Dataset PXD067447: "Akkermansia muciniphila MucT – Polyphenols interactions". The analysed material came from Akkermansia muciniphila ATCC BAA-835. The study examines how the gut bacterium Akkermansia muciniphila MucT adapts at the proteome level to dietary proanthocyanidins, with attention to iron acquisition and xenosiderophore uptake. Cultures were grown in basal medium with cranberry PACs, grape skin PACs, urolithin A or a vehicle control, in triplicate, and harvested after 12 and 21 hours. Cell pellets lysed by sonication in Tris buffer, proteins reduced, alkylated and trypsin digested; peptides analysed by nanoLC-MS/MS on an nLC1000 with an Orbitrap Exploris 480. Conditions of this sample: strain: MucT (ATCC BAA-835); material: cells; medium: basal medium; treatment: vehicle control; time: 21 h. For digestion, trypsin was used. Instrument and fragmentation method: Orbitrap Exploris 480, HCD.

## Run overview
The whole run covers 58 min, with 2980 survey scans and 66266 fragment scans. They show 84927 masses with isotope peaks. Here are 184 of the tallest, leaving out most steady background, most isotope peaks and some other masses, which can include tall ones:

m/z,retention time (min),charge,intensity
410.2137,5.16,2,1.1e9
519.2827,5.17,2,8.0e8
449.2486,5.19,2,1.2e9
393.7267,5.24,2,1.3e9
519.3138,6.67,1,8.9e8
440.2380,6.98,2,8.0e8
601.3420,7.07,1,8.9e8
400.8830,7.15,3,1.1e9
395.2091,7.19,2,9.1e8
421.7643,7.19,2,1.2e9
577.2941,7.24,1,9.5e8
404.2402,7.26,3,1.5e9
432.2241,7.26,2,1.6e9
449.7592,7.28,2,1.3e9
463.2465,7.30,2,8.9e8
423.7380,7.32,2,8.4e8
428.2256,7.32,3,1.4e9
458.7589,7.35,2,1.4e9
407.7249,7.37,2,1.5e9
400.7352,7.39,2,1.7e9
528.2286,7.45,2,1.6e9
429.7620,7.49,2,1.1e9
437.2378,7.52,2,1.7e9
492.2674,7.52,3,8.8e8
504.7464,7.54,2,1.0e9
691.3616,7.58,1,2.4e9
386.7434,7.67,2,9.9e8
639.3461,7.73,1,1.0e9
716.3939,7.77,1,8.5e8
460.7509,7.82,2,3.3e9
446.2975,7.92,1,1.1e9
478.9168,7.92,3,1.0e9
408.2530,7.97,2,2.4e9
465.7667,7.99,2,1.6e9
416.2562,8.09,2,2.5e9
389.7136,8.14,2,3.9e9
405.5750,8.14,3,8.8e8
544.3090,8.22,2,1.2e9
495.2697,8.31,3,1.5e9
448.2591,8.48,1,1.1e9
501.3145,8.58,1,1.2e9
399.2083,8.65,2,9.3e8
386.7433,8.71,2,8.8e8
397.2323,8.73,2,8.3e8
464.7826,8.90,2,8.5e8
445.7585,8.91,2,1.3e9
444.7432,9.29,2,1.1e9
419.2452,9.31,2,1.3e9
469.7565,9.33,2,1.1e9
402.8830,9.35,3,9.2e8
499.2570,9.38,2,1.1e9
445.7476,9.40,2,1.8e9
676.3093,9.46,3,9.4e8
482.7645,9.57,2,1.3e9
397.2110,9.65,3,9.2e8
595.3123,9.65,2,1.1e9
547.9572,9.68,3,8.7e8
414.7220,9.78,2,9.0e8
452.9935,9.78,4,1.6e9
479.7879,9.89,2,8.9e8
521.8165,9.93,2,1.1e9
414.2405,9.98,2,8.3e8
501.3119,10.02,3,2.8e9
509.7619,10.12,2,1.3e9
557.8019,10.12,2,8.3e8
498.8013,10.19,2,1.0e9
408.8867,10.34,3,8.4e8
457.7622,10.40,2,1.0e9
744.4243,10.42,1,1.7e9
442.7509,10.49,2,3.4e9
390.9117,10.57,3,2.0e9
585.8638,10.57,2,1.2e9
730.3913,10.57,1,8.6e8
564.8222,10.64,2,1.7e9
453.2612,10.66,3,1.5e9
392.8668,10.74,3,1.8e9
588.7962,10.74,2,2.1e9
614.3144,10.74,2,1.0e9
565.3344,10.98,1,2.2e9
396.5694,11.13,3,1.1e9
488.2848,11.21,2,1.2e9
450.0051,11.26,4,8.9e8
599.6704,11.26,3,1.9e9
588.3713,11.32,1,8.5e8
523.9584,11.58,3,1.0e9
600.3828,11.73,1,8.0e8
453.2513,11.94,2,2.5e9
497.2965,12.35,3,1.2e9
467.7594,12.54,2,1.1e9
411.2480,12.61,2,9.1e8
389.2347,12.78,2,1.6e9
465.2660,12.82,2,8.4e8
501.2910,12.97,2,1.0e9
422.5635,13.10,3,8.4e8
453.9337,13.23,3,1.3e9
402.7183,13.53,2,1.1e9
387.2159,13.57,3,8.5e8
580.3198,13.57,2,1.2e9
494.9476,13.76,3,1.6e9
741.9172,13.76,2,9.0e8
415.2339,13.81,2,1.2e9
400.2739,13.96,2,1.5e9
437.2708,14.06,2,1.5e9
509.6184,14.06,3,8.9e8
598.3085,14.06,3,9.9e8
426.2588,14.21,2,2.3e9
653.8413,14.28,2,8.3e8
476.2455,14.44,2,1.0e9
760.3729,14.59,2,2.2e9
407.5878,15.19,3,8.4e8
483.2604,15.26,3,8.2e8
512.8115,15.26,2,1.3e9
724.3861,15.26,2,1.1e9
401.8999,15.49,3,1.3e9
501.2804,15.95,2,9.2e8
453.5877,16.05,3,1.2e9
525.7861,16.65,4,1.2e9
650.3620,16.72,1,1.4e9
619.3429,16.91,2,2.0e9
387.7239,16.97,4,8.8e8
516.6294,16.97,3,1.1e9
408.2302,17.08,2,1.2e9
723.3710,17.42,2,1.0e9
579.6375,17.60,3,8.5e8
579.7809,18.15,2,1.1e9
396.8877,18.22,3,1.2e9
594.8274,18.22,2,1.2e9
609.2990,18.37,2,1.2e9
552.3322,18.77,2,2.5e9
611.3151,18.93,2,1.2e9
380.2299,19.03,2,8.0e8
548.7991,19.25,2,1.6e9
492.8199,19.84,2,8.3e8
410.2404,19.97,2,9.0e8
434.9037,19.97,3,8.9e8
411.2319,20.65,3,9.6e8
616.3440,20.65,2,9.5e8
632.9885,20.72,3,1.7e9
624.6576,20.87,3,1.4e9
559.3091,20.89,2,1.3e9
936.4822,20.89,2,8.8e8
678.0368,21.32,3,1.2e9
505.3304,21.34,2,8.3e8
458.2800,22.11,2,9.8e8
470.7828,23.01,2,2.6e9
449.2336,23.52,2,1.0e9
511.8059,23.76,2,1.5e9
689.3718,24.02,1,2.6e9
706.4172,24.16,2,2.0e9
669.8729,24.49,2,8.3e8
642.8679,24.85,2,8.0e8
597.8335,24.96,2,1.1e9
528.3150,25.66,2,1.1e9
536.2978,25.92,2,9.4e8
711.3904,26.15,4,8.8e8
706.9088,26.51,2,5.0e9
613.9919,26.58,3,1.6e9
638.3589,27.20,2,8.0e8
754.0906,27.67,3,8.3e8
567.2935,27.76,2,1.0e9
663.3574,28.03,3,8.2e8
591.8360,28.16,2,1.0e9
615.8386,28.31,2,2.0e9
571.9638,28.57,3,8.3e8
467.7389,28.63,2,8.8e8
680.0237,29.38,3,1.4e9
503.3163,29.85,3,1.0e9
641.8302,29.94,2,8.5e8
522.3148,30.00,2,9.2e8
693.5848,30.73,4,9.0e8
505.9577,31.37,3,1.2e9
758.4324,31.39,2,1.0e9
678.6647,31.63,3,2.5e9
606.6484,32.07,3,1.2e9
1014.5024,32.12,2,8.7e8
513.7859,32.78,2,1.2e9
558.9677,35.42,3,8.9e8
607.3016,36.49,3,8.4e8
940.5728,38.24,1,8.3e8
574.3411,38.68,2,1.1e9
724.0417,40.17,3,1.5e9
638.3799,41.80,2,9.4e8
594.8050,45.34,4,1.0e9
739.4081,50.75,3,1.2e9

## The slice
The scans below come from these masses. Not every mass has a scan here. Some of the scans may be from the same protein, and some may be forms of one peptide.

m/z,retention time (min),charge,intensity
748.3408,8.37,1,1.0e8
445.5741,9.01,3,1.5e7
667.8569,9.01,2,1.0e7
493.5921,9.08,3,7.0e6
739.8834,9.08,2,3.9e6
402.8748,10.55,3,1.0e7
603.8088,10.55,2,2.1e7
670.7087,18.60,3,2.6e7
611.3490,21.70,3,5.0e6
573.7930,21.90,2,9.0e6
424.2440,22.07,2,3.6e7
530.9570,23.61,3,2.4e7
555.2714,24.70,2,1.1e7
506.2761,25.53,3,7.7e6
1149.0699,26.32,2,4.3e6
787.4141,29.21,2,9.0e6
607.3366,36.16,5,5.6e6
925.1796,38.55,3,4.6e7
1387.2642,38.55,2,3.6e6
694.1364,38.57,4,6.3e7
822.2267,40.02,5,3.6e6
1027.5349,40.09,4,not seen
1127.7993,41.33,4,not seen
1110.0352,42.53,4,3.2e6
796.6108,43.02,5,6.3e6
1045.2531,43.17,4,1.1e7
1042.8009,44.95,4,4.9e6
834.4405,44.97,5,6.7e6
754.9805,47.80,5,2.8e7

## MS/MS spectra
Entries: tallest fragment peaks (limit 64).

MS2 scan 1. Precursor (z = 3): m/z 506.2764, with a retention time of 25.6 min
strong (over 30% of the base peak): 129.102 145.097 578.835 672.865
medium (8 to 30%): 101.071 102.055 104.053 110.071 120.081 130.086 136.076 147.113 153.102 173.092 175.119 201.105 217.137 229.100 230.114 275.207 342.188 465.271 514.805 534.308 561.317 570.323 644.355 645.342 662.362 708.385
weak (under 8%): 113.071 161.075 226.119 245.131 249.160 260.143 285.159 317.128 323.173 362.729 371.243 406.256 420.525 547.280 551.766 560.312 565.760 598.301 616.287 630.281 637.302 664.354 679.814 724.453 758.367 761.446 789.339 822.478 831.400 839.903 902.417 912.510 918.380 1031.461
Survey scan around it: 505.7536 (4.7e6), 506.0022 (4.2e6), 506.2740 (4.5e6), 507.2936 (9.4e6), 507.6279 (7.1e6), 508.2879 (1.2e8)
Fragment assignments: 175.119 is y1 +R, 371.243 is y6²⁺, 465.271 is y8²⁺ +GM, 514.805 is y9²⁺ +V, 578.835 is y10²⁺ +Q, 644.355 is y11²⁺ +M, 672.865 is y12²⁺ +G, 708.385 is y13²⁺ +A, 173.092 is b2 +TA, 230.114 is b3 +G, 724.453 is y6-NH3, 362.729 is y6-NH3²⁺, 912.510 is y8-NH3, 570.323 is y10-NH3²⁺, 664.354 is y12-NH3²⁺, 145.097 is a2, 201.105 is internal MP-CO, 229.100 is internal MP, 317.128 is internal GMQ, 101.071 is imm Q, 104.053 is imm M
Sequence: TAGMQVGMPVRLTR
How sure: very strong

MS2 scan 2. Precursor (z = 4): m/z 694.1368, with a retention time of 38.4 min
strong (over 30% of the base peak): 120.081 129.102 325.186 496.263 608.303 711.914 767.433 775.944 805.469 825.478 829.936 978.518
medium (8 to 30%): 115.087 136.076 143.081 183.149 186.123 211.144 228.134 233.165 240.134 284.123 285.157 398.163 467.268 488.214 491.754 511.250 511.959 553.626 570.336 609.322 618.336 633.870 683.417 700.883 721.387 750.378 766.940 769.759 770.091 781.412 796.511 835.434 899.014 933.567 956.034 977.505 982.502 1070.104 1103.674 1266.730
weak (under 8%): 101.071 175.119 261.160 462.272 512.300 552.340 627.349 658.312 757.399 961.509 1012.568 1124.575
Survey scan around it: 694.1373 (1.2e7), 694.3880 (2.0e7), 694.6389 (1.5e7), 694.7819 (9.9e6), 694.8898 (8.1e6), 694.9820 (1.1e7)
Fragment assignments: 175.119 is y1 +R, 496.263 is y4 +PHS, 805.469 is y7 +PVL, 933.567 is y8 +K, 1103.674 is y10 +GL, 552.340 is y10²⁺, 1266.730 is y11 +Y, 633.870 is y11²⁺, 711.914 is y13²⁺ +GV, 775.944 is y14²⁺ +Q, 825.478 is y15²⁺ +V, 899.014 is y16²⁺ +F, 956.034 is y17²⁺ +N, 1012.568 is y18²⁺ +I, 769.759 is y21³⁺ +PAD, 143.081 is b2 +AA, 240.134 is b3 +P, 750.378 is b8, 977.505 is b10 +IN, 1124.575 is b11 +F, 766.940 is y14-H2O²⁺, 767.433 is y14-NH3²⁺, 115.087 is a2, 183.149 is internal PI-CO, 211.144 is internal PI, 228.134 is internal IN, 284.123 is internal PAD, 285.157 is internal VQG, 325.186 is internal PIN, 462.272 is internal YGLK, 511.250 is internal PADIN, 608.303 is internal PINPAD, 101.071 is imm Q, 120.081 is imm F, 136.076 is imm Y, 770.091 is y21³⁺ isotope
Sequence: AAPINPADINFVQGVYGLKPVLPHSR
How sure: very strong

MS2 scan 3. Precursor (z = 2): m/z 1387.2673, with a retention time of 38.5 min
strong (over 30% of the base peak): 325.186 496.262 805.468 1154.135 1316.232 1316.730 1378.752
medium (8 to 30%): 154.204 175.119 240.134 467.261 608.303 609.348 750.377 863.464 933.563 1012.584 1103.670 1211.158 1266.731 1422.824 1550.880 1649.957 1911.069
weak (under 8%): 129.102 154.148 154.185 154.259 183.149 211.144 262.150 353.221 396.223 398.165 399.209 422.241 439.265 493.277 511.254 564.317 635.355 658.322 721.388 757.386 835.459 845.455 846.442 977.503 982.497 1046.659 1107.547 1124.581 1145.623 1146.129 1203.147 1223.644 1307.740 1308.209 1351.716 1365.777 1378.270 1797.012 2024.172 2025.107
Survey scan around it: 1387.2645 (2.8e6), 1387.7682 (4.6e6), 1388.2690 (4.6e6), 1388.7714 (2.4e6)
Same neutral mass as scan 2, in a different charge state and at about the same time. Shared peaks include that scan's b11, y1, y4, y7, y8, y10, y11 and y18²⁺.
Fragment assignments: 175.119 is y1 +R, 262.150 is y2 +S, 399.209 is y3 +H, 496.262 is y4 +P, 609.348 is y5 +L, 805.468 is y7 +PV, 933.563 is y8 +K, 1046.659 is y9 +L, 1103.670 is y10 +G, 1266.731 is y11 +Y, 1422.824 is y13 +GV, 1550.880 is y14 +Q, 1649.957 is y15 +V, 1797.012 is y16 +F, 1911.069 is y17 +N, 2024.172 is y18 +I, 1012.584 is y18²⁺, 1154.135 is y21²⁺ +PAD, 1211.158 is y22²⁺ +N, 1316.232 is y24²⁺ +PI, 240.134 is b3 +AAP, 353.221 is b4 +I, 467.261 is b5 +N, 564.317 is b6 +P, 635.355 is b7 +A, 750.377 is b8 +D, 863.464 is b9 +I, 977.503 is b10 +N, 1124.581 is b11 +F, 1223.644 is b12 +V, 1351.716 is b13 +Q, 1145.623 is y21-NH3²⁺, 845.455 is b9-H2O, 846.442 is b9-NH3, 1107.547 is b11-NH3, 439.265 is a5, 1378.270 is p-H2O²⁺, 1378.752 is p-NH3²⁺, 183.149 is internal PI-CO, 211.144 is internal PI, 325.186 is internal PIN, 396.223 is internal APIN, 398.165 is internal NPAD, 422.241 is internal PINP, 493.277 is internal PINPA, 511.254 is internal PADIN, 608.303 is internal PINPAD, 658.322 is internal PADINF, 1146.129 is y21-NH3²⁺ isotope, 1316.730 is y24²⁺ isotope
Sequence: AAPINPADINFVQGVYGLKPVLPHSR
How sure: very strong

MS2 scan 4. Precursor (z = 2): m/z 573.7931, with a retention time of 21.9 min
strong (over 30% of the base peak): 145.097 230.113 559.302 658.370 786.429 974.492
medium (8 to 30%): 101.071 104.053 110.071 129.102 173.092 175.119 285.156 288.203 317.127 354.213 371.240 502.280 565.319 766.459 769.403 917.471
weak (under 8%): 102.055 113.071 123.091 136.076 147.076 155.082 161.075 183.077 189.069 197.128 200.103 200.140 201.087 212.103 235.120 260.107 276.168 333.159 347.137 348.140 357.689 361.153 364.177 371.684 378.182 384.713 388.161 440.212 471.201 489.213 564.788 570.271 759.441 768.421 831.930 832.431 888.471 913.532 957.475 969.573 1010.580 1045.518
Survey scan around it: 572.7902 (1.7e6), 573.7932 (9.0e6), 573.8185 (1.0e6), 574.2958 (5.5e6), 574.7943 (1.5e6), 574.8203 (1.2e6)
Compared with scan 1, this peptide measures about 370.24 Da lighter. The peaks in common include that scan's b2, b3 and y1.
Fragment assignments: 175.119 is y1 +R, 371.240 is y3 +PV, 502.280 is y4 +M, 559.302 is y5 +G, 658.370 is y6 +V, 786.429 is y7 +Q, 917.471 is y8 +M, 974.492 is y9 +G, 173.092 is b2 +TA, 230.113 is b3 +G, 361.153 is b4 +M, 489.213 is b5 +Q, 354.213 is y3-NH3, 769.403 is y7-NH3, 155.082 is b2-H2O, 212.103 is b3-H2O, 471.201 is b5-H2O, 570.271 is b6-H2O, 145.097 is a2, 333.159 is a4, 564.788 is p-H2O²⁺, 161.075 is internal GM-CO, 189.069 is internal GM, 197.128 is internal PV, 260.107 is internal MQ, 285.156 is internal QVG, 317.127 is internal GMQ, 101.071 is imm Q, 104.053 is imm M
Sequence: TAGMQVGMPVR
How sure: very strong

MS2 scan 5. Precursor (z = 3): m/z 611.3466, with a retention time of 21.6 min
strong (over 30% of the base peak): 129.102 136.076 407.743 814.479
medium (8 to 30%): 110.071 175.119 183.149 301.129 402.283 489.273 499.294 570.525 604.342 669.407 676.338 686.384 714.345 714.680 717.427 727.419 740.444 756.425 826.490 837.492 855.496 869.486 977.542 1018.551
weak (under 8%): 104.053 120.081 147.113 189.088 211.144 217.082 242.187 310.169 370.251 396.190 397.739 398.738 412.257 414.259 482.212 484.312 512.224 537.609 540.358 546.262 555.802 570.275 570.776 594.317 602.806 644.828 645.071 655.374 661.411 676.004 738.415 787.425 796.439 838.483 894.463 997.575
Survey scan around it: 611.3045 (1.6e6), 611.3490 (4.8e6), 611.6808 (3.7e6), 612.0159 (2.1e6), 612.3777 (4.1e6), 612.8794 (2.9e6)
Fragment assignments: 147.113 is y1 +K, 402.283 is y3 +VR, 604.342 is y5 +SD, 717.427 is y6 +L, 814.479 is y7 +P, 407.743 is y7²⁺, 977.542 is y8 +Y, 489.273 is y8²⁺, 242.187 is b2 +LK, 370.251 is b3 +Q, 540.358 is b5 +AV, 655.374 is b6 +D, 756.425 is b7 +T, 855.496 is b8 +V, 1018.551 is b9 +Y, 129.102 is y1-H2O, 499.294 is y4-H2O, 398.738 is y7-H2O²⁺, 787.425 is y14-NH3²⁺, 738.415 is b7-H2O, 837.492 is b8-H2O, 183.149 is internal PL-CO, 189.088 is internal DT-CO, 211.144 is internal PL, 217.082 is internal DT, 136.076 is imm Y
Sequence: LKQAVDTVYPLSDVRK
How sure: very strong

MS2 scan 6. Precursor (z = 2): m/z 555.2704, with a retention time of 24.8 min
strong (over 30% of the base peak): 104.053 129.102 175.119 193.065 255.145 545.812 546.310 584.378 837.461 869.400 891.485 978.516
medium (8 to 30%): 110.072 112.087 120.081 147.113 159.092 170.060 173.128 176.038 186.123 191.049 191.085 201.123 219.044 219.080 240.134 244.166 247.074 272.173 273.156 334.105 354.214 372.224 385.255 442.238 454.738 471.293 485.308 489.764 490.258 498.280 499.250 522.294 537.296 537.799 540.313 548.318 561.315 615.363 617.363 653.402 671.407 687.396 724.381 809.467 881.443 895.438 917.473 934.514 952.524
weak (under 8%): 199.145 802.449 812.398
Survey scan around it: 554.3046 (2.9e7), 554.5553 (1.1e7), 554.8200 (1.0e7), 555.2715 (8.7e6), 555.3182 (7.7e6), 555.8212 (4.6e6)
Fragment assignments: 193.065 is y2 +CA, 273.156 is b3 +SGK, 372.224 is b4 +V, 471.293 is b5 +V, 584.378 is b6 +L, 671.407 is b7 +S, 802.449 is b8 +M, 917.473 is b9 +D, 255.145 is b3-H2O, 354.214 is b4-H2O, 653.402 is b7-H2O, 334.105 is internal SMD, 104.053 is imm M
Sequence: SGKVVLSMDCA
How sure: very strong

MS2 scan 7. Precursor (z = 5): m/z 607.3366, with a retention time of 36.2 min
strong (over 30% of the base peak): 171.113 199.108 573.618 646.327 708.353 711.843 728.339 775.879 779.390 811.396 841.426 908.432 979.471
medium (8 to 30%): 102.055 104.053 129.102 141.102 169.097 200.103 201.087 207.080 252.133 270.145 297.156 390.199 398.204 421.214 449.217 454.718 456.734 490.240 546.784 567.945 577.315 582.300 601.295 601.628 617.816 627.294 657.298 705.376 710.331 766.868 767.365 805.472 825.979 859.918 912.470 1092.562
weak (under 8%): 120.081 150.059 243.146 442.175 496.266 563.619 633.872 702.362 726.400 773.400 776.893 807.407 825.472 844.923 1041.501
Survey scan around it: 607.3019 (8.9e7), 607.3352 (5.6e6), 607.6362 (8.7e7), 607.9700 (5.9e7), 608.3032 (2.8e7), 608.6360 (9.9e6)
Relative to scan 3, this peptide measures about 259.13 Da heavier. Shared peaks include scan 3's y4 and y7. Moved by the same mass: scan 3's b5 to 726.400 (b7 here).
Fragment assignments: 496.266 is y4, 805.472 is y7 +PVL, 633.872 is y11²⁺, 726.400 is b7, 104.053 is imm M, 120.081 is imm F
Sequence: MKAAPINPADINFVQGVYGLKPVLPHSR
How sure: weak
Looks chimeric with: TPAQMGAALAEAMKNKGM (3+), giving 150.059 is y1, 199.108 is b2, 207.080 is y2, 270.145 is b3, 398.204 is b4, 449.217 is y4, 577.315 is y5, 708.353 is y6, 728.339 is b8, 779.390 is y7, 841.426 is b9, 908.432 is y8, 912.470 is b10, 979.471 is y9, 1041.501 is b11, 1092.562 is y10

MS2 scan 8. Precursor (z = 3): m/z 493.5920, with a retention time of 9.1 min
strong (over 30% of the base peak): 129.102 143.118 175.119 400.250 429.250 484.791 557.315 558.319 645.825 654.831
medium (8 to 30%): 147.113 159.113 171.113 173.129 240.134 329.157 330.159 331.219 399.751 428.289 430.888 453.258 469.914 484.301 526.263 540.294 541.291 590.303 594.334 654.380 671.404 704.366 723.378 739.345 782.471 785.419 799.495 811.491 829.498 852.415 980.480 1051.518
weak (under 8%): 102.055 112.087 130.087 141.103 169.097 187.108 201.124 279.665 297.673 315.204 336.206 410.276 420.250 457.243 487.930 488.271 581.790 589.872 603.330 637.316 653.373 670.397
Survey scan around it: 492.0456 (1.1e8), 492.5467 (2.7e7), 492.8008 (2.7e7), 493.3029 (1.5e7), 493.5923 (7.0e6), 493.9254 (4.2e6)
Fragment assignments: 147.113 is y1 +K, 594.334 is y5, 297.673 is y5²⁺, 723.378 is y6 +E, 852.415 is y7 +E, 980.480 is y8 +Q, 1051.518 is y9 +A, 526.263 is y9²⁺, 654.831 is y11²⁺ +EK, 704.366 is y12²⁺ +V, 469.914 is y12³⁺, 171.113 is b2 +AV, 129.102 is y1-H2O, 130.087 is y1-NH3, 187.108 is y2-NH3, 581.790 is y10-NH3²⁺, 645.825 is y11-H2O²⁺, 143.118 is a2, 457.243 is internal EKAQ, 102.055 is imm E, 112.087 is imm R-NH3
Sequence: AVEKAQEEFRSGK
How sure: very strong

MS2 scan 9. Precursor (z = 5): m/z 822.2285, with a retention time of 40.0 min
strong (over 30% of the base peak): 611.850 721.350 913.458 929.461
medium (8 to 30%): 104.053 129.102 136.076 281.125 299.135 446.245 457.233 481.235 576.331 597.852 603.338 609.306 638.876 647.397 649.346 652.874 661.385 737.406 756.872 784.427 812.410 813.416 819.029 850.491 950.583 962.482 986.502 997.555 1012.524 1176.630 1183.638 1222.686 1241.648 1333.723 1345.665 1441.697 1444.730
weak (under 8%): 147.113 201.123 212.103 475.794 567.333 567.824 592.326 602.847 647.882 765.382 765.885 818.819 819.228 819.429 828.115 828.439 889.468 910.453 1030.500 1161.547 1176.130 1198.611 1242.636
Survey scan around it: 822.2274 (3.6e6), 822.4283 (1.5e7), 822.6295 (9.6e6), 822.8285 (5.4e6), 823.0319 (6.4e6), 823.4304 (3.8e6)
Fragment assignments: 147.113 is y1 +K, 592.326 is y5, 649.346 is y6 +G, 812.410 is y7 +Y, 913.458 is y8 +T, 457.233 is y8²⁺, 1012.524 is y9 +V, 1441.697 is y14, 721.350 is y14²⁺, 481.235 is y14³⁺, 756.872 is y15²⁺ +A, 813.416 is y16²⁺ +L, 819.429 is y23³⁺, 910.453 is y26³⁺ +GES, 929.461 is y27³⁺ +G, 962.482 is y28³⁺ +V, 950.583 is b9, 475.794 is b9²⁺, 576.331 is b11²⁺ +SN, 1222.686 is b12 +A, 611.850 is b12²⁺, 661.385 is b13²⁺ +V, 1176.130 is b23²⁺, 784.427 is b23³⁺, 1241.648 is b24²⁺ +M, 828.115 is b24³⁺, 1333.723 is b26²⁺ +LA, 889.468 is b26³⁺, 129.102 is y1-H2O, 567.333 is b11-H2O²⁺, 567.824 is b11-NH3²⁺, 602.847 is b12-H2O²⁺, 603.338 is b12-NH3²⁺, 652.874 is b13-NH3²⁺, 201.123 is a2, 818.819 is p-NH3⁵⁺, 212.103 is internal PGG, 299.135 is internal PGGS, 104.053 is imm M, 136.076 is imm Y, 1176.630 is b23²⁺ isotope
Sequence: LDGKRPVLASNAVGGESALRLMDMLAPGGSMVTYGAMSRK
How sure: strong
Looks chimeric with: LSMQWFLKYPCVK (2+), giving 446.245 is y4, 609.306 is y5, 737.406 is y6, 850.491 is y7, 997.555 is y8, 1183.638 is y9

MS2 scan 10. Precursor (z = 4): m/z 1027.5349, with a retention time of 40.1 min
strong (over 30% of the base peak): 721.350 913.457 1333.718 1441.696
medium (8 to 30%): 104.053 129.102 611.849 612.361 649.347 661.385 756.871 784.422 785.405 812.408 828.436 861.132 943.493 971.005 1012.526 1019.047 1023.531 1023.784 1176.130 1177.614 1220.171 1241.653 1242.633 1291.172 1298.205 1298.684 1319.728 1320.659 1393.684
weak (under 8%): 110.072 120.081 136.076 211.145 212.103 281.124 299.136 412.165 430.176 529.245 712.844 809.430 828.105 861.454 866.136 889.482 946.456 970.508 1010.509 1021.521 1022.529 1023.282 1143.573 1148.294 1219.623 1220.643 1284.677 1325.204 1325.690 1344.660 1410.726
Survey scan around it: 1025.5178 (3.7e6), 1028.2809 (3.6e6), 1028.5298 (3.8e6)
Same neutral mass as scan 9, at another charge and at about the same time. The peaks in common include that scan's b26³⁺, y6, y7, y8, y9, y14, y14²⁺ and y15²⁺.
Fragment assignments: 649.347 is y6, 812.408 is y7 +Y, 913.457 is y8 +T, 1012.526 is y9 +V, 1143.573 is y10 +M, 1344.660 is y13 +GGS, 1441.696 is y14 +P, 721.350 is y14²⁺, 756.871 is y15²⁺ +A, 1393.684 is y27²⁺, 970.508 is y38⁴⁺, 611.849 is b12²⁺, 661.385 is b13²⁺ +V, 1176.130 is b23²⁺, 784.422 is b23³⁺, 1241.653 is b24²⁺ +M, 828.105 is b24³⁺, 1298.205 is b25²⁺ +L, 1333.718 is b26²⁺ +A, 889.482 is b26³⁺, 129.102 is y1-H2O, 712.844 is y14-NH3²⁺, 1219.623 is y23-H2O²⁺, 1325.204 is b26-NH3²⁺, 1023.282 is p-NH3⁴⁺, 212.103 is internal PGG, 299.136 is internal PGGS, 430.176 is internal PGGSM, 529.245 is internal PGGSMV, 104.053 is imm M, 136.076 is imm Y, 828.436 is b24³⁺ isotope, 1023.531 is p-NH3⁴⁺ isotope, 1023.784 is p-NH3⁴⁺ 2nd isotope
Sequence: LDGKRPVLASNAVGGESALRLMDMLAPGGSMVTYGAMSRK
How sure: strong

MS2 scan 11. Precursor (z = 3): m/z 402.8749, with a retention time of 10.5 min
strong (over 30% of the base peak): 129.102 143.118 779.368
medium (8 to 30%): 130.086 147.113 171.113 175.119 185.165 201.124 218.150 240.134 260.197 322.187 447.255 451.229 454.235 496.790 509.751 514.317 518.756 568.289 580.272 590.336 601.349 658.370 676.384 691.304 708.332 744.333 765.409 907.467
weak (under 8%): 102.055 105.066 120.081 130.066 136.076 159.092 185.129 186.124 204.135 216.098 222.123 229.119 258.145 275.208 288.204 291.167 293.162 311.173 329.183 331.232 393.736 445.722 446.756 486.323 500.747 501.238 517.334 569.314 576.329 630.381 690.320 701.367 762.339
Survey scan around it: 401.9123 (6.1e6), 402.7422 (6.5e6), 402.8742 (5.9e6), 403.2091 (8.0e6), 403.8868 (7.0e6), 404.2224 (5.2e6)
Relative to scan 8, the neutral mass is about 272.15 Da lighter. Recurring here: that scan's b2. Moved by the same mass: scan 8's y5 to 322.187 (y2 here), y6 to 451.229 (y3 here), y7 to 580.272 (y4 here), y8 to 708.332 (y5 here), y9 to 779.368 (y6 here).
Fragment assignments: 175.119 is y1 +R, 322.187 is y2 +F, 451.229 is y3 +E, 580.272 is y4 +E, 708.332 is y5 +Q, 779.368 is y6 +A, 907.467 is y7 +K, 454.235 is y7²⁺, 518.756 is y8²⁺ +E, 568.289 is y9²⁺ +V, 171.113 is b2 +AV, 690.320 is y5-H2O, 691.304 is y5-NH3, 762.339 is y6-NH3, 445.722 is y7-NH3²⁺, 509.751 is y8-H2O²⁺, 143.118 is a2, 201.124 is internal VE-CO, 229.119 is internal VE, 240.134 is internal EK-H2O, 258.145 is internal EK, 311.173 is internal EKA-H2O, 329.183 is internal EKA, 102.055 is imm E, 120.081 is imm F
Sequence: AVEKAQEEFR
How sure: very strong

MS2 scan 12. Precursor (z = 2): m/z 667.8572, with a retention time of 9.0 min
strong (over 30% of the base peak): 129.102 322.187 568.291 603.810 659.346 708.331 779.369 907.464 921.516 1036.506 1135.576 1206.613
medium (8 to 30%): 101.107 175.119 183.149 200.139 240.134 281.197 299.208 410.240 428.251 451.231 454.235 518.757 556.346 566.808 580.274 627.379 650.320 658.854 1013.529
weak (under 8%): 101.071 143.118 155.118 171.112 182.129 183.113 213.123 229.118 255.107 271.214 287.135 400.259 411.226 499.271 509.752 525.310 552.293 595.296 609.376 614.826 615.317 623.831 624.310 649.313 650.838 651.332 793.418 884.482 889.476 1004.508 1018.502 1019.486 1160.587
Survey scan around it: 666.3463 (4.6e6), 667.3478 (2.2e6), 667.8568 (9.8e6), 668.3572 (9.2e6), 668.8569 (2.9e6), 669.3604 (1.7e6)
Relative to scan 11, the neutral mass is about 128.10 Da heavier. Recurring here: that scan's y3, y4, y5, y6, y7, y7²⁺, y8²⁺ and y9²⁺. Shifted by that mass: that scan's b2 to 299.208 (b3 here).
Fragment assignments: 175.119 is y1 +R, 322.187 is y2 +F, 451.231 is y3 +E, 580.274 is y4 +E, 708.331 is y5 +Q, 779.369 is y6 +A, 907.464 is y7 +K, 454.235 is y7²⁺, 1036.506 is y8 +E, 518.757 is y8²⁺, 1135.576 is y9 +V, 568.291 is y9²⁺, 1206.613 is y10 +A, 603.810 is y10²⁺, 200.139 is b2 +KA, 299.208 is b3 +V, 428.251 is b4 +E, 556.346 is b5 +K, 627.379 is b6 +A, 884.482 is b8 +QE, 1013.529 is b9 +E, 1160.587 is b10 +F, 1018.502 is y8-H2O, 1019.486 is y8-NH3, 509.752 is y8-H2O²⁺, 595.296 is y10-NH3²⁺, 182.129 is b2-H2O, 183.113 is b2-NH3, 281.197 is b3-H2O, 410.240 is b4-H2O, 411.226 is b4-NH3, 609.376 is b6-H2O, 101.107 is a1, 271.214 is a3, 400.259 is a4, 658.854 is p-H2O²⁺, 659.346 is p-NH3²⁺, 143.118 is internal AV-CO, 171.112 is internal AV, 229.118 is internal VE, 101.071 is imm Q
Sequence: KAVEKAQEEFR
How sure: very strong

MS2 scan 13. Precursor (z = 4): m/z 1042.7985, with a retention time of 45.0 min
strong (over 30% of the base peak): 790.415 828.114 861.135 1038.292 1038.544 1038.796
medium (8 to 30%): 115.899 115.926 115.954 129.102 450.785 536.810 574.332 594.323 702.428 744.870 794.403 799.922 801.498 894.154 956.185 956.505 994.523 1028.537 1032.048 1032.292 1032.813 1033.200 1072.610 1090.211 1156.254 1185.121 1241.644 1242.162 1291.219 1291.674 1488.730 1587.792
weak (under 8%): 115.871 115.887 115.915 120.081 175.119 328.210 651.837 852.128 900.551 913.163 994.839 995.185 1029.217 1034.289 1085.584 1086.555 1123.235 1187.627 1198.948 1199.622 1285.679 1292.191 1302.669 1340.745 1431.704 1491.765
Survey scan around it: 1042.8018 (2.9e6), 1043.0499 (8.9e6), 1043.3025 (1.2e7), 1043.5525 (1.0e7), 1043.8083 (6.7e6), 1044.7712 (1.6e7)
Fragment assignments: 175.119 is y1 +R, 574.332 is y5, 702.428 is y6 +K, 801.498 is y7 +V, 900.551 is y8 +V, 450.785 is y8²⁺, 1072.610 is y10 +GD, 536.810 is y10²⁺, 1187.627 is y11 +D, 594.323 is y11²⁺, 1302.669 is y12 +D, 651.837 is y12²⁺, 1431.704 is y13 +E, 1488.730 is y14 +G, 744.870 is y14²⁺, 1587.792 is y15 +V, 794.403 is y15²⁺, 1285.679 is y25²⁺, 1028.537 is y29³⁺, 1085.584 is b9, 799.922 is b13²⁺, 1185.121 is b21²⁺, 790.415 is b21³⁺, 1241.644 is b22²⁺ +L, 828.114 is b22³⁺, 861.135 is b23³⁺ +V, 1340.745 is b24²⁺ +V, 894.154 is b24³⁺, 913.163 is b25³⁺ +G, 956.185 is b26³⁺ +E, 994.523 is b27³⁺ +D, 1090.211 is b30³⁺ +DGD, 1123.235 is b31³⁺ +V, 1156.254 is b32³⁺ +V, 1198.948 is b33³⁺ +K, 1038.292 is p-H2O⁴⁺, 1038.544 is p-NH3⁴⁺, 120.081 is imm F, 1038.796 is p-NH3⁴⁺ isotope
Sequence: TVNFVRRPDELRDELTALGADLVVGEDDGDVVKNTLAR
How sure: strong

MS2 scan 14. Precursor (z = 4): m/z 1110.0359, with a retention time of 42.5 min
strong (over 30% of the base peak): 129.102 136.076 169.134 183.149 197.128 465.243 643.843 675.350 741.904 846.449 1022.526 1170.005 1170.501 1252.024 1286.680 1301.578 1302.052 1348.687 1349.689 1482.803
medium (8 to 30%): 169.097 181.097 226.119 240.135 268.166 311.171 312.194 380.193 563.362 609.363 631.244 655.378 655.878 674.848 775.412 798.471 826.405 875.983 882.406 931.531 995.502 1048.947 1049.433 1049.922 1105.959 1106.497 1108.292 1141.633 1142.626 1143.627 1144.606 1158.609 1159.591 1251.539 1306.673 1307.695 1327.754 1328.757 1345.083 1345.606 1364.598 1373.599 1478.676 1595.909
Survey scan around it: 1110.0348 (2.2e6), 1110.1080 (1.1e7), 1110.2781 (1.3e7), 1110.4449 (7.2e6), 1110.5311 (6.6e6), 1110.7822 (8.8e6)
Fragment assignments: 1286.680 is y11, 643.843 is y11²⁺, 1482.803 is y13 +PV, 741.904 is y13²⁺, 631.244 is b5, 1048.947 is b18²⁺, 1170.005 is b20²⁺ +LE, 1251.539 is b21²⁺ +Y, 129.102 is y1-H2O, 1364.598 is b24-NH3²⁺, 268.166 is internal GPI, 136.076 is imm Y, 1170.501 is b20²⁺ isotope
Sequence: SENHYAEFSECSMKPQEVLEYVSGPIPVPEEGEVLVRMK
How sure: weak

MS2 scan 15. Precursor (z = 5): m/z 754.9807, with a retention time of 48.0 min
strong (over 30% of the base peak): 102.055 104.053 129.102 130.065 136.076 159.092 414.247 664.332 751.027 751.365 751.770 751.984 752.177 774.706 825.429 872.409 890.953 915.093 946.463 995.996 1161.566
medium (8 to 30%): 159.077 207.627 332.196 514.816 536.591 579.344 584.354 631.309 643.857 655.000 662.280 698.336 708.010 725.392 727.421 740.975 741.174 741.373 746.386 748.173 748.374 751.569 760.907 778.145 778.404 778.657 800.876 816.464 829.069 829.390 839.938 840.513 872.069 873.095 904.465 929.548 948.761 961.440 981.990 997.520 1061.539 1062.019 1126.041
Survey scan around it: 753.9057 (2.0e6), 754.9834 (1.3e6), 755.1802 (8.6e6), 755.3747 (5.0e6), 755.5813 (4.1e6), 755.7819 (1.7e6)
Fragment assignments: none
Sequence: no peptide assigned

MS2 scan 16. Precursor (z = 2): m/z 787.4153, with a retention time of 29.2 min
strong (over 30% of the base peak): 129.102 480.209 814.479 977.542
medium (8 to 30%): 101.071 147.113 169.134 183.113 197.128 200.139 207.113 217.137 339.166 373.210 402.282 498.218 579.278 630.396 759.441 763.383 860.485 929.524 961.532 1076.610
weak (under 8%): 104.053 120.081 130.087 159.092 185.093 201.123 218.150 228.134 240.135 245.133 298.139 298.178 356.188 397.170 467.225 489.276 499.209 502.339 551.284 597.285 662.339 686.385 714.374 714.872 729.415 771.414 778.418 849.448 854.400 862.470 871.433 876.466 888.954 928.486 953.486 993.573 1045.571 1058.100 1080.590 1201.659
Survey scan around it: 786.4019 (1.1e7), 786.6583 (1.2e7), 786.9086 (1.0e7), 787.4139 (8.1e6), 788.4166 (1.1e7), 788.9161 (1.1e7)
Relative to scan 5, this peptide measures about 258.20 Da lighter. Shared peaks include scan 5's y1, y3, y7, y8 and y8²⁺. Moved by the same mass: scan 5's b6 to 397.170 (b4 here), b7 to 498.218 (b5 here), b8 to 597.285 (b6 here).
Fragment assignments: 147.113 is y1 +K, 402.282 is y3 +VR, 814.479 is y7, 977.542 is y8 +Y, 489.276 is y8²⁺, 1076.610 is y9 +V, 397.170 is b4, 498.218 is b5 +T, 597.285 is b6 +V, 129.102 is y1-H2O, 130.087 is y1-NH3, 480.209 is b5-H2O, 579.278 is b6-H2O, 778.418 is p-H2O²⁺, 298.178 is internal PLS, 101.071 is imm Q
Sequence: (pyro)-QAVDTVYPLSDVRK
How sure: strong
Looks chimeric with: SFKPVTPSNRYKVWPSFDEITTSTPEK (4+), giving 373.210 is y3, 662.339 is y6, 763.383 is y7, 876.466 is y8

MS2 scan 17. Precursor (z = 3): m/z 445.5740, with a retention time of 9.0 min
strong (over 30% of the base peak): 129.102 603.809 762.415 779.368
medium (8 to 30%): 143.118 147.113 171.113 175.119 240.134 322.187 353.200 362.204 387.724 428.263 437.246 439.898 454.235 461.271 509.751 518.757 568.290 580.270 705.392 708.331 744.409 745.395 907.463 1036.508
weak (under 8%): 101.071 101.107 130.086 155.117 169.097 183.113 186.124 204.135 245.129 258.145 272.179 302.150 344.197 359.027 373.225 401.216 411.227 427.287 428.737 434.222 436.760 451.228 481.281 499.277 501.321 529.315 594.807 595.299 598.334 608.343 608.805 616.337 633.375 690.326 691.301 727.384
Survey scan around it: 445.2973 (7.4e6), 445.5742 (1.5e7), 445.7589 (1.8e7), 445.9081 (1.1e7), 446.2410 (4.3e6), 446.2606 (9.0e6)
Same neutral mass as scan 12, at another charge and at about the same time. The peaks in common include scan 12's y5, y6, y7, y7²⁺, y8, y8²⁺, y9²⁺ and y10²⁺.
Fragment assignments: 175.119 is y1 +R, 322.187 is y2 +F, 451.228 is y3 +E, 580.270 is y4 +E, 708.331 is y5 +Q, 779.368 is y6 +A, 907.463 is y7 +K, 454.235 is y7²⁺, 1036.508 is y8 +E, 518.757 is y8²⁺, 568.290 is y9²⁺ +V, 603.809 is y10²⁺ +A, 690.326 is y5-H2O, 691.301 is y5-NH3, 509.751 is y8-H2O²⁺, 594.807 is y10-H2O²⁺, 595.299 is y10-NH3²⁺, 183.113 is b2-NH3, 411.227 is b4-NH3, 101.107 is a1, 439.898 is p-NH3³⁺, 101.071 is imm Q
Sequence: KAVEKAQEEFR
How sure: very strong
Looks chimeric with: KGPFVSQK (2+), giving 147.113 is y1, 186.124 is b2, 362.204 is y3, 461.271 is y4, 529.315 is b5, 608.343 is y5, 705.392 is y6, 762.415 is y7

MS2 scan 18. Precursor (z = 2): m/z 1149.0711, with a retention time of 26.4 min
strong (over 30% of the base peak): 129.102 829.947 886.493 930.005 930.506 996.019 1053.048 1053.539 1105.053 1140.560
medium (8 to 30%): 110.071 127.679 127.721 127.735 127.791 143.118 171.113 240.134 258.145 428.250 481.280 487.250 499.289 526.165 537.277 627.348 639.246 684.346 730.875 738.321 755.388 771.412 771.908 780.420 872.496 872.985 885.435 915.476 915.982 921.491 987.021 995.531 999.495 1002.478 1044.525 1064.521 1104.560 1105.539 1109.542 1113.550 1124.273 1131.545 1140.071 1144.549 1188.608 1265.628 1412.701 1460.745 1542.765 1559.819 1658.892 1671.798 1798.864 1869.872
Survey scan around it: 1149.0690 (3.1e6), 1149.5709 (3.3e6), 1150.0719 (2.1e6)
Compared with scan 8, this peptide measures about 818.37 Da heavier. The peaks in common include that scan's b2. Shifted by that mass, divided by the ion's charge: that scan's y5 to 1412.701 (y13 here), y8 to 1798.864 (y16 here), y9 to 1869.872 (y17 here), y12²⁺ to 1113.550 (y20²⁺ here).
Fragment assignments: 526.165 is y5, 639.246 is y6 +L, 738.321 is y7 +V, 1109.542 is y11, 1265.628 is y12 +R, 1412.701 is y13 +F, 1798.864 is y16 +QEE, 1869.872 is y17 +A, 999.495 is y18²⁺ +K, 1113.550 is y20²⁺ +VE, 171.113 is b2 +AV, 428.250 is b4 +EK, 499.289 is b5 +A, 627.348 is b6 +Q, 885.435 is b8 +EE, 1188.608 is b10 +FR, 1460.745 is b13 +SGK, 730.875 is b13²⁺, 1559.819 is b14 +V, 780.420 is b14²⁺, 1658.892 is b15 +V, 829.947 is b15²⁺, 886.493 is b16²⁺ +L, 930.005 is b17²⁺ +S, 995.531 is b18²⁺ +M, 1053.048 is b19²⁺ +D, 1104.560 is b20²⁺ +C, 1105.053 is y20-NH3²⁺, 481.280 is b5-H2O, 1542.765 is b14-NH3, 771.412 is b14-H2O²⁺, 771.908 is b14-NH3²⁺, 921.491 is b17-NH3²⁺, 987.021 is b18-NH3²⁺, 1044.525 is b19-NH3²⁺, 143.118 is a2, 1140.071 is p-H2O²⁺, 1140.560 is p-NH3²⁺, 240.134 is internal EK-H2O, 258.145 is internal EK, 930.506 is b17²⁺ isotope
Sequence: AVEKAQEEFRSGKVVLSMDCA
How sure: very strong

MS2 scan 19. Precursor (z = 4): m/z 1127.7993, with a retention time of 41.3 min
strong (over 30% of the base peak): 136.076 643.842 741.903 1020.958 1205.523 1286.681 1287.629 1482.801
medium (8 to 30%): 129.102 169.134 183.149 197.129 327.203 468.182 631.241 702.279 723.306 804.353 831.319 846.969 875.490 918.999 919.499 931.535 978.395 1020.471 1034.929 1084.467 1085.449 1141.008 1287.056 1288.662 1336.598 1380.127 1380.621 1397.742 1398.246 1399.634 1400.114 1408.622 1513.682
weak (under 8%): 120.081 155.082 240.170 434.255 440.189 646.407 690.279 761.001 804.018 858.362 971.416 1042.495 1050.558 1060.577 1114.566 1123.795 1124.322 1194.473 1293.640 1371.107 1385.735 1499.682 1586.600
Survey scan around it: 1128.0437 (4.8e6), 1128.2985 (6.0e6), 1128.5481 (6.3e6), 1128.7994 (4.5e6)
Fragment assignments: 434.255 is y3 +RMK, 646.407 is y5 +LV, 931.535 is y8 +GEV, 1060.577 is y9 +E, 1286.681 is y11 +PE, 643.842 is y11²⁺, 1385.735 is y12 +V, 1482.801 is y13 +P, 741.903 is y13²⁺, 846.969 is y15²⁺ +PI, 875.490 is y16²⁺ +G, 918.999 is y17²⁺ +S, 1114.566 is y20²⁺ +EYV, 1397.742 is y25²⁺, 468.182 is b4, 631.241 is b5 +Y, 702.279 is b6 +A, 831.319 is b7 +E, 978.395 is b8 +F, 1194.473 is b10 +SE, 1586.600 is b13 +C(pam)SM, 1034.929 is b17²⁺, 690.279 is b17³⁺, 1084.467 is b18²⁺ +V, 723.306 is b18³⁺, 1141.008 is b19²⁺ +L, 761.001 is b19³⁺, 1205.523 is b20²⁺ +E, 804.018 is b20³⁺, 1287.056 is b21²⁺ +Y, 858.362 is b21³⁺, 1336.598 is b22²⁺ +V, 1380.127 is b23²⁺ +S, 1408.622 is b24²⁺ +G, 1513.682 is b26²⁺ +PI, 129.102 is y1-H2O, 1371.107 is b23-H2O²⁺, 1399.634 is b24-H2O²⁺, 1400.114 is b24-NH3²⁺, 440.189 is a4, 155.082 is internal GP, 169.134 is internal PV-CO, 197.129 is internal PV, 120.081 is imm F, 136.076 is imm Y, 804.353 is b20³⁺ isotope, 919.499 is y17²⁺ isotope, 1380.621 is b23²⁺ isotope, 1398.246 is y25²⁺ isotope
Sequence: SENHYAEFSEC(pam)SMKPQEVLEYVSGPIPVPEEGEVLVRMK
How sure: moderate

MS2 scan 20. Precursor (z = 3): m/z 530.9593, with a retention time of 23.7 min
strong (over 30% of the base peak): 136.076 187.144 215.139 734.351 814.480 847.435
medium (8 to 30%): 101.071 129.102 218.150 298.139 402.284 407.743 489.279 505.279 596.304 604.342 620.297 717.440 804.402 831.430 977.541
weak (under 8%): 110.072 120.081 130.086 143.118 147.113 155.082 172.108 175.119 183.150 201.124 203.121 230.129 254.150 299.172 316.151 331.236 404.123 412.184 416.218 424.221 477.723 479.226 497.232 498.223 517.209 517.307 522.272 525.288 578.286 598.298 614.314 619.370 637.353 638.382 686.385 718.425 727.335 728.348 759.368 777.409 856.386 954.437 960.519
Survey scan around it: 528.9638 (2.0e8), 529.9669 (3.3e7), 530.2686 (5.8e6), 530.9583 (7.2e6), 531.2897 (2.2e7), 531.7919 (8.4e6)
Against scan 16, this peptide measures about 17.04 Da heavier. The peaks in common include scan 16's y1, y3, y7, y8 and y8²⁺. Moved by the same mass: scan 16's b6 to 614.314.
Fragment assignments: 147.113 is y1 +K, 402.284 is y3 +VR, 517.307 is y4 +D, 604.342 is y5 +S, 814.480 is y7 +PL, 407.743 is y7²⁺, 977.541 is y8 +Y, 489.279 is y8²⁺, 299.172 is b3 +QAV, 614.314 is b6 +DTV, 129.102 is y1-H2O, 130.086 is y1-NH3, 960.519 is y8-NH3, 497.232 is b5-H2O, 498.223 is b5-NH3, 596.304 is b6-H2O, 759.368 is b7-H2O, 101.071 is a1, 172.108 is a2, 298.139 is internal VDT-H2O, 316.151 is internal VDT, 136.076 is imm Y
Sequence: QAVDTVYPLSDVRK
How sure: strong

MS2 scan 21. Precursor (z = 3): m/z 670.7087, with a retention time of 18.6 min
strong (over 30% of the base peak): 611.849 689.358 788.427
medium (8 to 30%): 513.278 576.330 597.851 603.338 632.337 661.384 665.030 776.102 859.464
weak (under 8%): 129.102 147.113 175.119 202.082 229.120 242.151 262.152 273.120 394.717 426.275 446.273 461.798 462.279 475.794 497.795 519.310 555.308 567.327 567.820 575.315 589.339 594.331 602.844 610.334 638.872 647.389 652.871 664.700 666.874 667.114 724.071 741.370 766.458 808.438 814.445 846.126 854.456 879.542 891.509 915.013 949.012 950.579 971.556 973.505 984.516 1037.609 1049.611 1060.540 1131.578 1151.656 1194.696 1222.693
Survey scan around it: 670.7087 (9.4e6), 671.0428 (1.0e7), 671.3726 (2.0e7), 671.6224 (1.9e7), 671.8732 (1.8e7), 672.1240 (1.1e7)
Compared with scan 9, the neutral mass is about 2097.00 Da lighter. Shared peaks include that scan's b9, b9²⁺, b11²⁺, b12, b12²⁺ and b13²⁺.
Fragment assignments: 175.119 is y1 +R, 446.273 is y4 +SAL, 575.315 is y5 +E, 632.337 is y6 +G, 689.358 is y7 +G, 788.427 is y8 +V, 394.717 is y8²⁺, 859.464 is y9 +A, 973.505 is y10 +N, 1060.540 is y11 +S, 1131.578 is y12 +A, 891.509 is y18²⁺, 949.012 is y19²⁺ +D, 229.120 is b2 +LD, 766.458 is b7, 879.542 is b8 +L, 950.579 is b9 +A, 475.794 is b9²⁺, 1037.609 is b10 +S, 519.310 is b10²⁺, 1151.656 is b11 +N, 576.330 is b11²⁺, 1222.693 is b12 +A, 611.849 is b12²⁺, 661.384 is b13²⁺ +V, 567.327 is b11-H2O²⁺, 567.820 is b11-NH3²⁺, 602.844 is b12-H2O²⁺, 603.338 is b12-NH3²⁺, 652.871 is b13-NH3²⁺, 1194.696 is a12, 664.700 is p-H2O³⁺, 665.030 is p-NH3³⁺, 202.082 is internal SN, 273.120 is internal ASN
Sequence: LDGKRPVLASNAVGGESALR
How sure: very strong

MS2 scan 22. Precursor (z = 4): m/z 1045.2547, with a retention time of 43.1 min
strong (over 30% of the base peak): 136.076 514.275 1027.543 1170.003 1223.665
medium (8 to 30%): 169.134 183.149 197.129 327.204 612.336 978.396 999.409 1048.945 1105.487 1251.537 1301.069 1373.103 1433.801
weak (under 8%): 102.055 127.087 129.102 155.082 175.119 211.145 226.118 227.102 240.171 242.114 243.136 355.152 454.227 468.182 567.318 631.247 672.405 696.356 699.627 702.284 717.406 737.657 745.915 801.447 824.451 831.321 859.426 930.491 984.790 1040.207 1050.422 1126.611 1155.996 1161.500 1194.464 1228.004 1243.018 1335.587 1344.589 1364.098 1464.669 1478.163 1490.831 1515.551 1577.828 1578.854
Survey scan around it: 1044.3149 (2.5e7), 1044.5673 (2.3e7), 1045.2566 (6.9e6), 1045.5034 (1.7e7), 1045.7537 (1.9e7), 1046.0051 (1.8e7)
Fragment assignments: 175.119 is y1 +R, 672.405 is y6, 801.447 is y7 +E, 930.491 is y8 +E, 1027.543 is y9 +P, 514.275 is y9²⁺, 1126.611 is y10 +V, 1223.665 is y11 +P, 612.336 is y11²⁺, 1433.801 is y13 +PI, 717.406 is y13²⁺, 1490.831 is y14 +G, 745.915 is y14²⁺, 468.182 is b4, 631.247 is b5 +Y, 702.284 is b6 +A, 831.321 is b7 +E, 978.396 is b8 +F, 1194.464 is b10 +SE, 1515.551 is b13 +CSM, 999.409 is b17²⁺, 1048.945 is b18²⁺ +V, 699.627 is b18³⁺, 1105.487 is b19²⁺ +L, 1170.003 is b20²⁺ +E, 1251.537 is b21²⁺ +Y, 1301.069 is b22²⁺ +V, 1344.589 is b23²⁺ +S, 1373.103 is b24²⁺ +G, 1478.163 is b26²⁺ +PI, 1243.018 is b21-NH3²⁺, 1335.587 is b23-H2O²⁺, 1364.098 is b24-H2O²⁺, 127.087 is internal GP-CO, 155.082 is internal GP, 169.134 is internal PV-CO, 183.149 is internal PI-CO, 197.129 is internal PV, 211.145 is internal PI, 226.118 is internal PQ, 227.102 is internal PE, 242.114 is internal SGP, 243.136 is internal LE, 454.227 is internal PQEV, 567.318 is internal PQEVL, 696.356 is internal PQEVLE, 102.055 is imm E, 136.076 is imm Y
Sequence: SENHYAEFSECSMKPQEVLEYVSGPIPVPEEGEVLVR
How sure: very strong

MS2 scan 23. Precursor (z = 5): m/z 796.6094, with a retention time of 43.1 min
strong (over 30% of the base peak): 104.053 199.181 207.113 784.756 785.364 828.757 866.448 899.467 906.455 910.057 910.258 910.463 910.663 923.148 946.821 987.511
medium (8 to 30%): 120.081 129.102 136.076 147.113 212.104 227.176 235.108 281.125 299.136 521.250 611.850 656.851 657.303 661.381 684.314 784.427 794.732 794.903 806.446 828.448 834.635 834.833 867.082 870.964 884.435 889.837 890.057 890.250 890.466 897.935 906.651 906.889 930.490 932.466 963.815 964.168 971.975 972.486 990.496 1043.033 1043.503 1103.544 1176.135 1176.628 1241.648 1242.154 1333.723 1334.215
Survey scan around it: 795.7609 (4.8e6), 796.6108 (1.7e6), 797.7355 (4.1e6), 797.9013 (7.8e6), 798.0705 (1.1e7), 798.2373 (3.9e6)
Relative to scan 9, the neutral mass is about 128.10 Da lighter. The peaks in common include that scan's b12²⁺, b13²⁺, b23²⁺, b23³⁺, b24²⁺ and b26²⁺. Shifted by that mass, divided by the ion's charge: that scan's y6 to 521.250 (y5 here), y7 to 684.314 (y6 here), y8 to 785.364 (y7 here), y9 to 884.435 (y8 here), y14²⁺ to 657.303 (y13²⁺ here).
Fragment assignments: 521.250 is y5, 684.314 is y6 +Y, 785.364 is y7 +T, 884.435 is y8 +V, 657.303 is y13²⁺, 611.850 is b12²⁺, 661.381 is b13²⁺ +V, 1176.135 is b23²⁺, 784.427 is b23³⁺, 1241.648 is b24²⁺ +M, 1333.723 is b26²⁺ +LA, 104.053 is imm M, 136.076 is imm Y, 784.756 is b23³⁺ isotope, 1176.628 is b23²⁺ isotope, 1242.154 is b24²⁺ isotope, 1334.215 is b26²⁺ isotope
Sequence: LDGKRPVLASNAVGGESALRLMDMLAPGGSMVTYGAMSR
How sure: weak

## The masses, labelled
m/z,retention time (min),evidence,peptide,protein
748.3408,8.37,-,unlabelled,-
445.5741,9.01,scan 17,KAVEKAQEEFR,enoyl-[acyl-carrier-protein] reductase (B2URD0)
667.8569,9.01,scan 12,KAVEKAQEEFR,enoyl-[acyl-carrier-protein] reductase (B2URD0)
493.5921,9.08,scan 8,AVEKAQEEFRSGK,enoyl-[acyl-carrier-protein] reductase (B2URD0)
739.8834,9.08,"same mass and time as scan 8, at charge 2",AVEKAQEEFRSGK,enoyl-[acyl-carrier-protein] reductase (B2URD0)
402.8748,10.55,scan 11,AVEKAQEEFR,enoyl-[acyl-carrier-protein] reductase (B2URD0)
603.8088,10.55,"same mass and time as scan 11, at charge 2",AVEKAQEEFR,enoyl-[acyl-carrier-protein] reductase (B2URD0)
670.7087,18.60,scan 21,LDGKRPVLASNAVGGESALR,enoyl-[acyl-carrier-protein] reductase (B2URD0)
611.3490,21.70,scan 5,LKQAVDTVYPLSDVRK,enoyl-[acyl-carrier-protein] reductase (B2URD0)
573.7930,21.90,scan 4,TAGMQVGMPVR,Uncharacterized protein (B2UMT5)
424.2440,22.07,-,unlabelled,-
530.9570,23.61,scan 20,QAVDTVYPLSDVRK,enoyl-[acyl-carrier-protein] reductase (B2URD0)
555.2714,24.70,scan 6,SGKVVLSMDCA,enoyl-[acyl-carrier-protein] reductase (B2URD0)
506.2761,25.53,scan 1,TAGMQVGMPVRLTR,Uncharacterized protein (B2UMT5)
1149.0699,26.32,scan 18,AVEKAQEEFRSGKVVLSMDCA,enoyl-[acyl-carrier-protein] reductase (B2URD0)
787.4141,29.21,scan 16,(pyro)-QAVDTVYPLSDVRK,enoyl-[acyl-carrier-protein] reductase (B2URD0)
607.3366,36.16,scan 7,MKAAPINPADINFVQGVYGLKPVLPHSR (uncertain),"enoyl-[acyl-carrier-protein] reductase (B2URD0), if the peptide is right"
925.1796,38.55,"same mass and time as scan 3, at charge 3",AAPINPADINFVQGVYGLKPVLPHSR,enoyl-[acyl-carrier-protein] reductase (B2URD0)
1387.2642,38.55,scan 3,AAPINPADINFVQGVYGLKPVLPHSR,enoyl-[acyl-carrier-protein] reductase (B2URD0)
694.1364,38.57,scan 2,AAPINPADINFVQGVYGLKPVLPHSR,enoyl-[acyl-carrier-protein] reductase (B2URD0)
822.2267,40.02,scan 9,LDGKRPVLASNAVGGESALRLMDMLAPGGSMVTYGAMSRK,enoyl-[acyl-carrier-protein] reductase (B2URD0)
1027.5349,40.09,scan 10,LDGKRPVLASNAVGGESALRLMDMLAPGGSMVTYGAMSRK,enoyl-[acyl-carrier-protein] reductase (B2URD0)
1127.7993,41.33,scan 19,SENHYAEFSEC(pam)SMKPQEVLEYVSGPIPVPEEGEVLVRMK (uncertain),"enoyl-[acyl-carrier-protein] reductase (B2URD0), if the peptide is right"
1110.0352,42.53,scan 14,SENHYAEFSECSMKPQEVLEYVSGPIPVPEEGEVLVRMK (uncertain),"enoyl-[acyl-carrier-protein] reductase (B2URD0), if the peptide is right"
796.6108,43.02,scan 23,LDGKRPVLASNAVGGESALRLMDMLAPGGSMVTYGAMSR (uncertain),"enoyl-[acyl-carrier-protein] reductase (B2URD0), if the peptide is right"
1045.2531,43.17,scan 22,SENHYAEFSECSMKPQEVLEYVSGPIPVPEEGEVLVR,enoyl-[acyl-carrier-protein] reductase (B2URD0)
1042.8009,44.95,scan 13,TVNFVRRPDELRDELTALGADLVVGEDDGDVVKNTLAR,enoyl-[acyl-carrier-protein] reductase (B2URD0)
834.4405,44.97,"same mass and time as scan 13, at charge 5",TVNFVRRPDELRDELTALGADLVVGEDDGDVVKNTLAR,enoyl-[acyl-carrier-protein] reductase (B2URD0)
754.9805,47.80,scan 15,unlabelled,-

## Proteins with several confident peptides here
- Scans 1 and 4: 2 peptides of Uncharacterized protein (Amuc_0299, B2UMT5). These scans cover residues 179-192 of its 236 residues.
- Scans 2, 3, 5, 6, 8, 9, 10, 11, 12, 13, 16, 17, 18, 20, 21 and 22: 12 peptides of enoyl-[acyl-carrier-protein] reductase (Amuc_1190, B2URD0). These scans cover residues 2-38, 41-66, 171-248 and 297-333 of its 333 residues. Scans 7, 14, 19 and 23 may belong here too.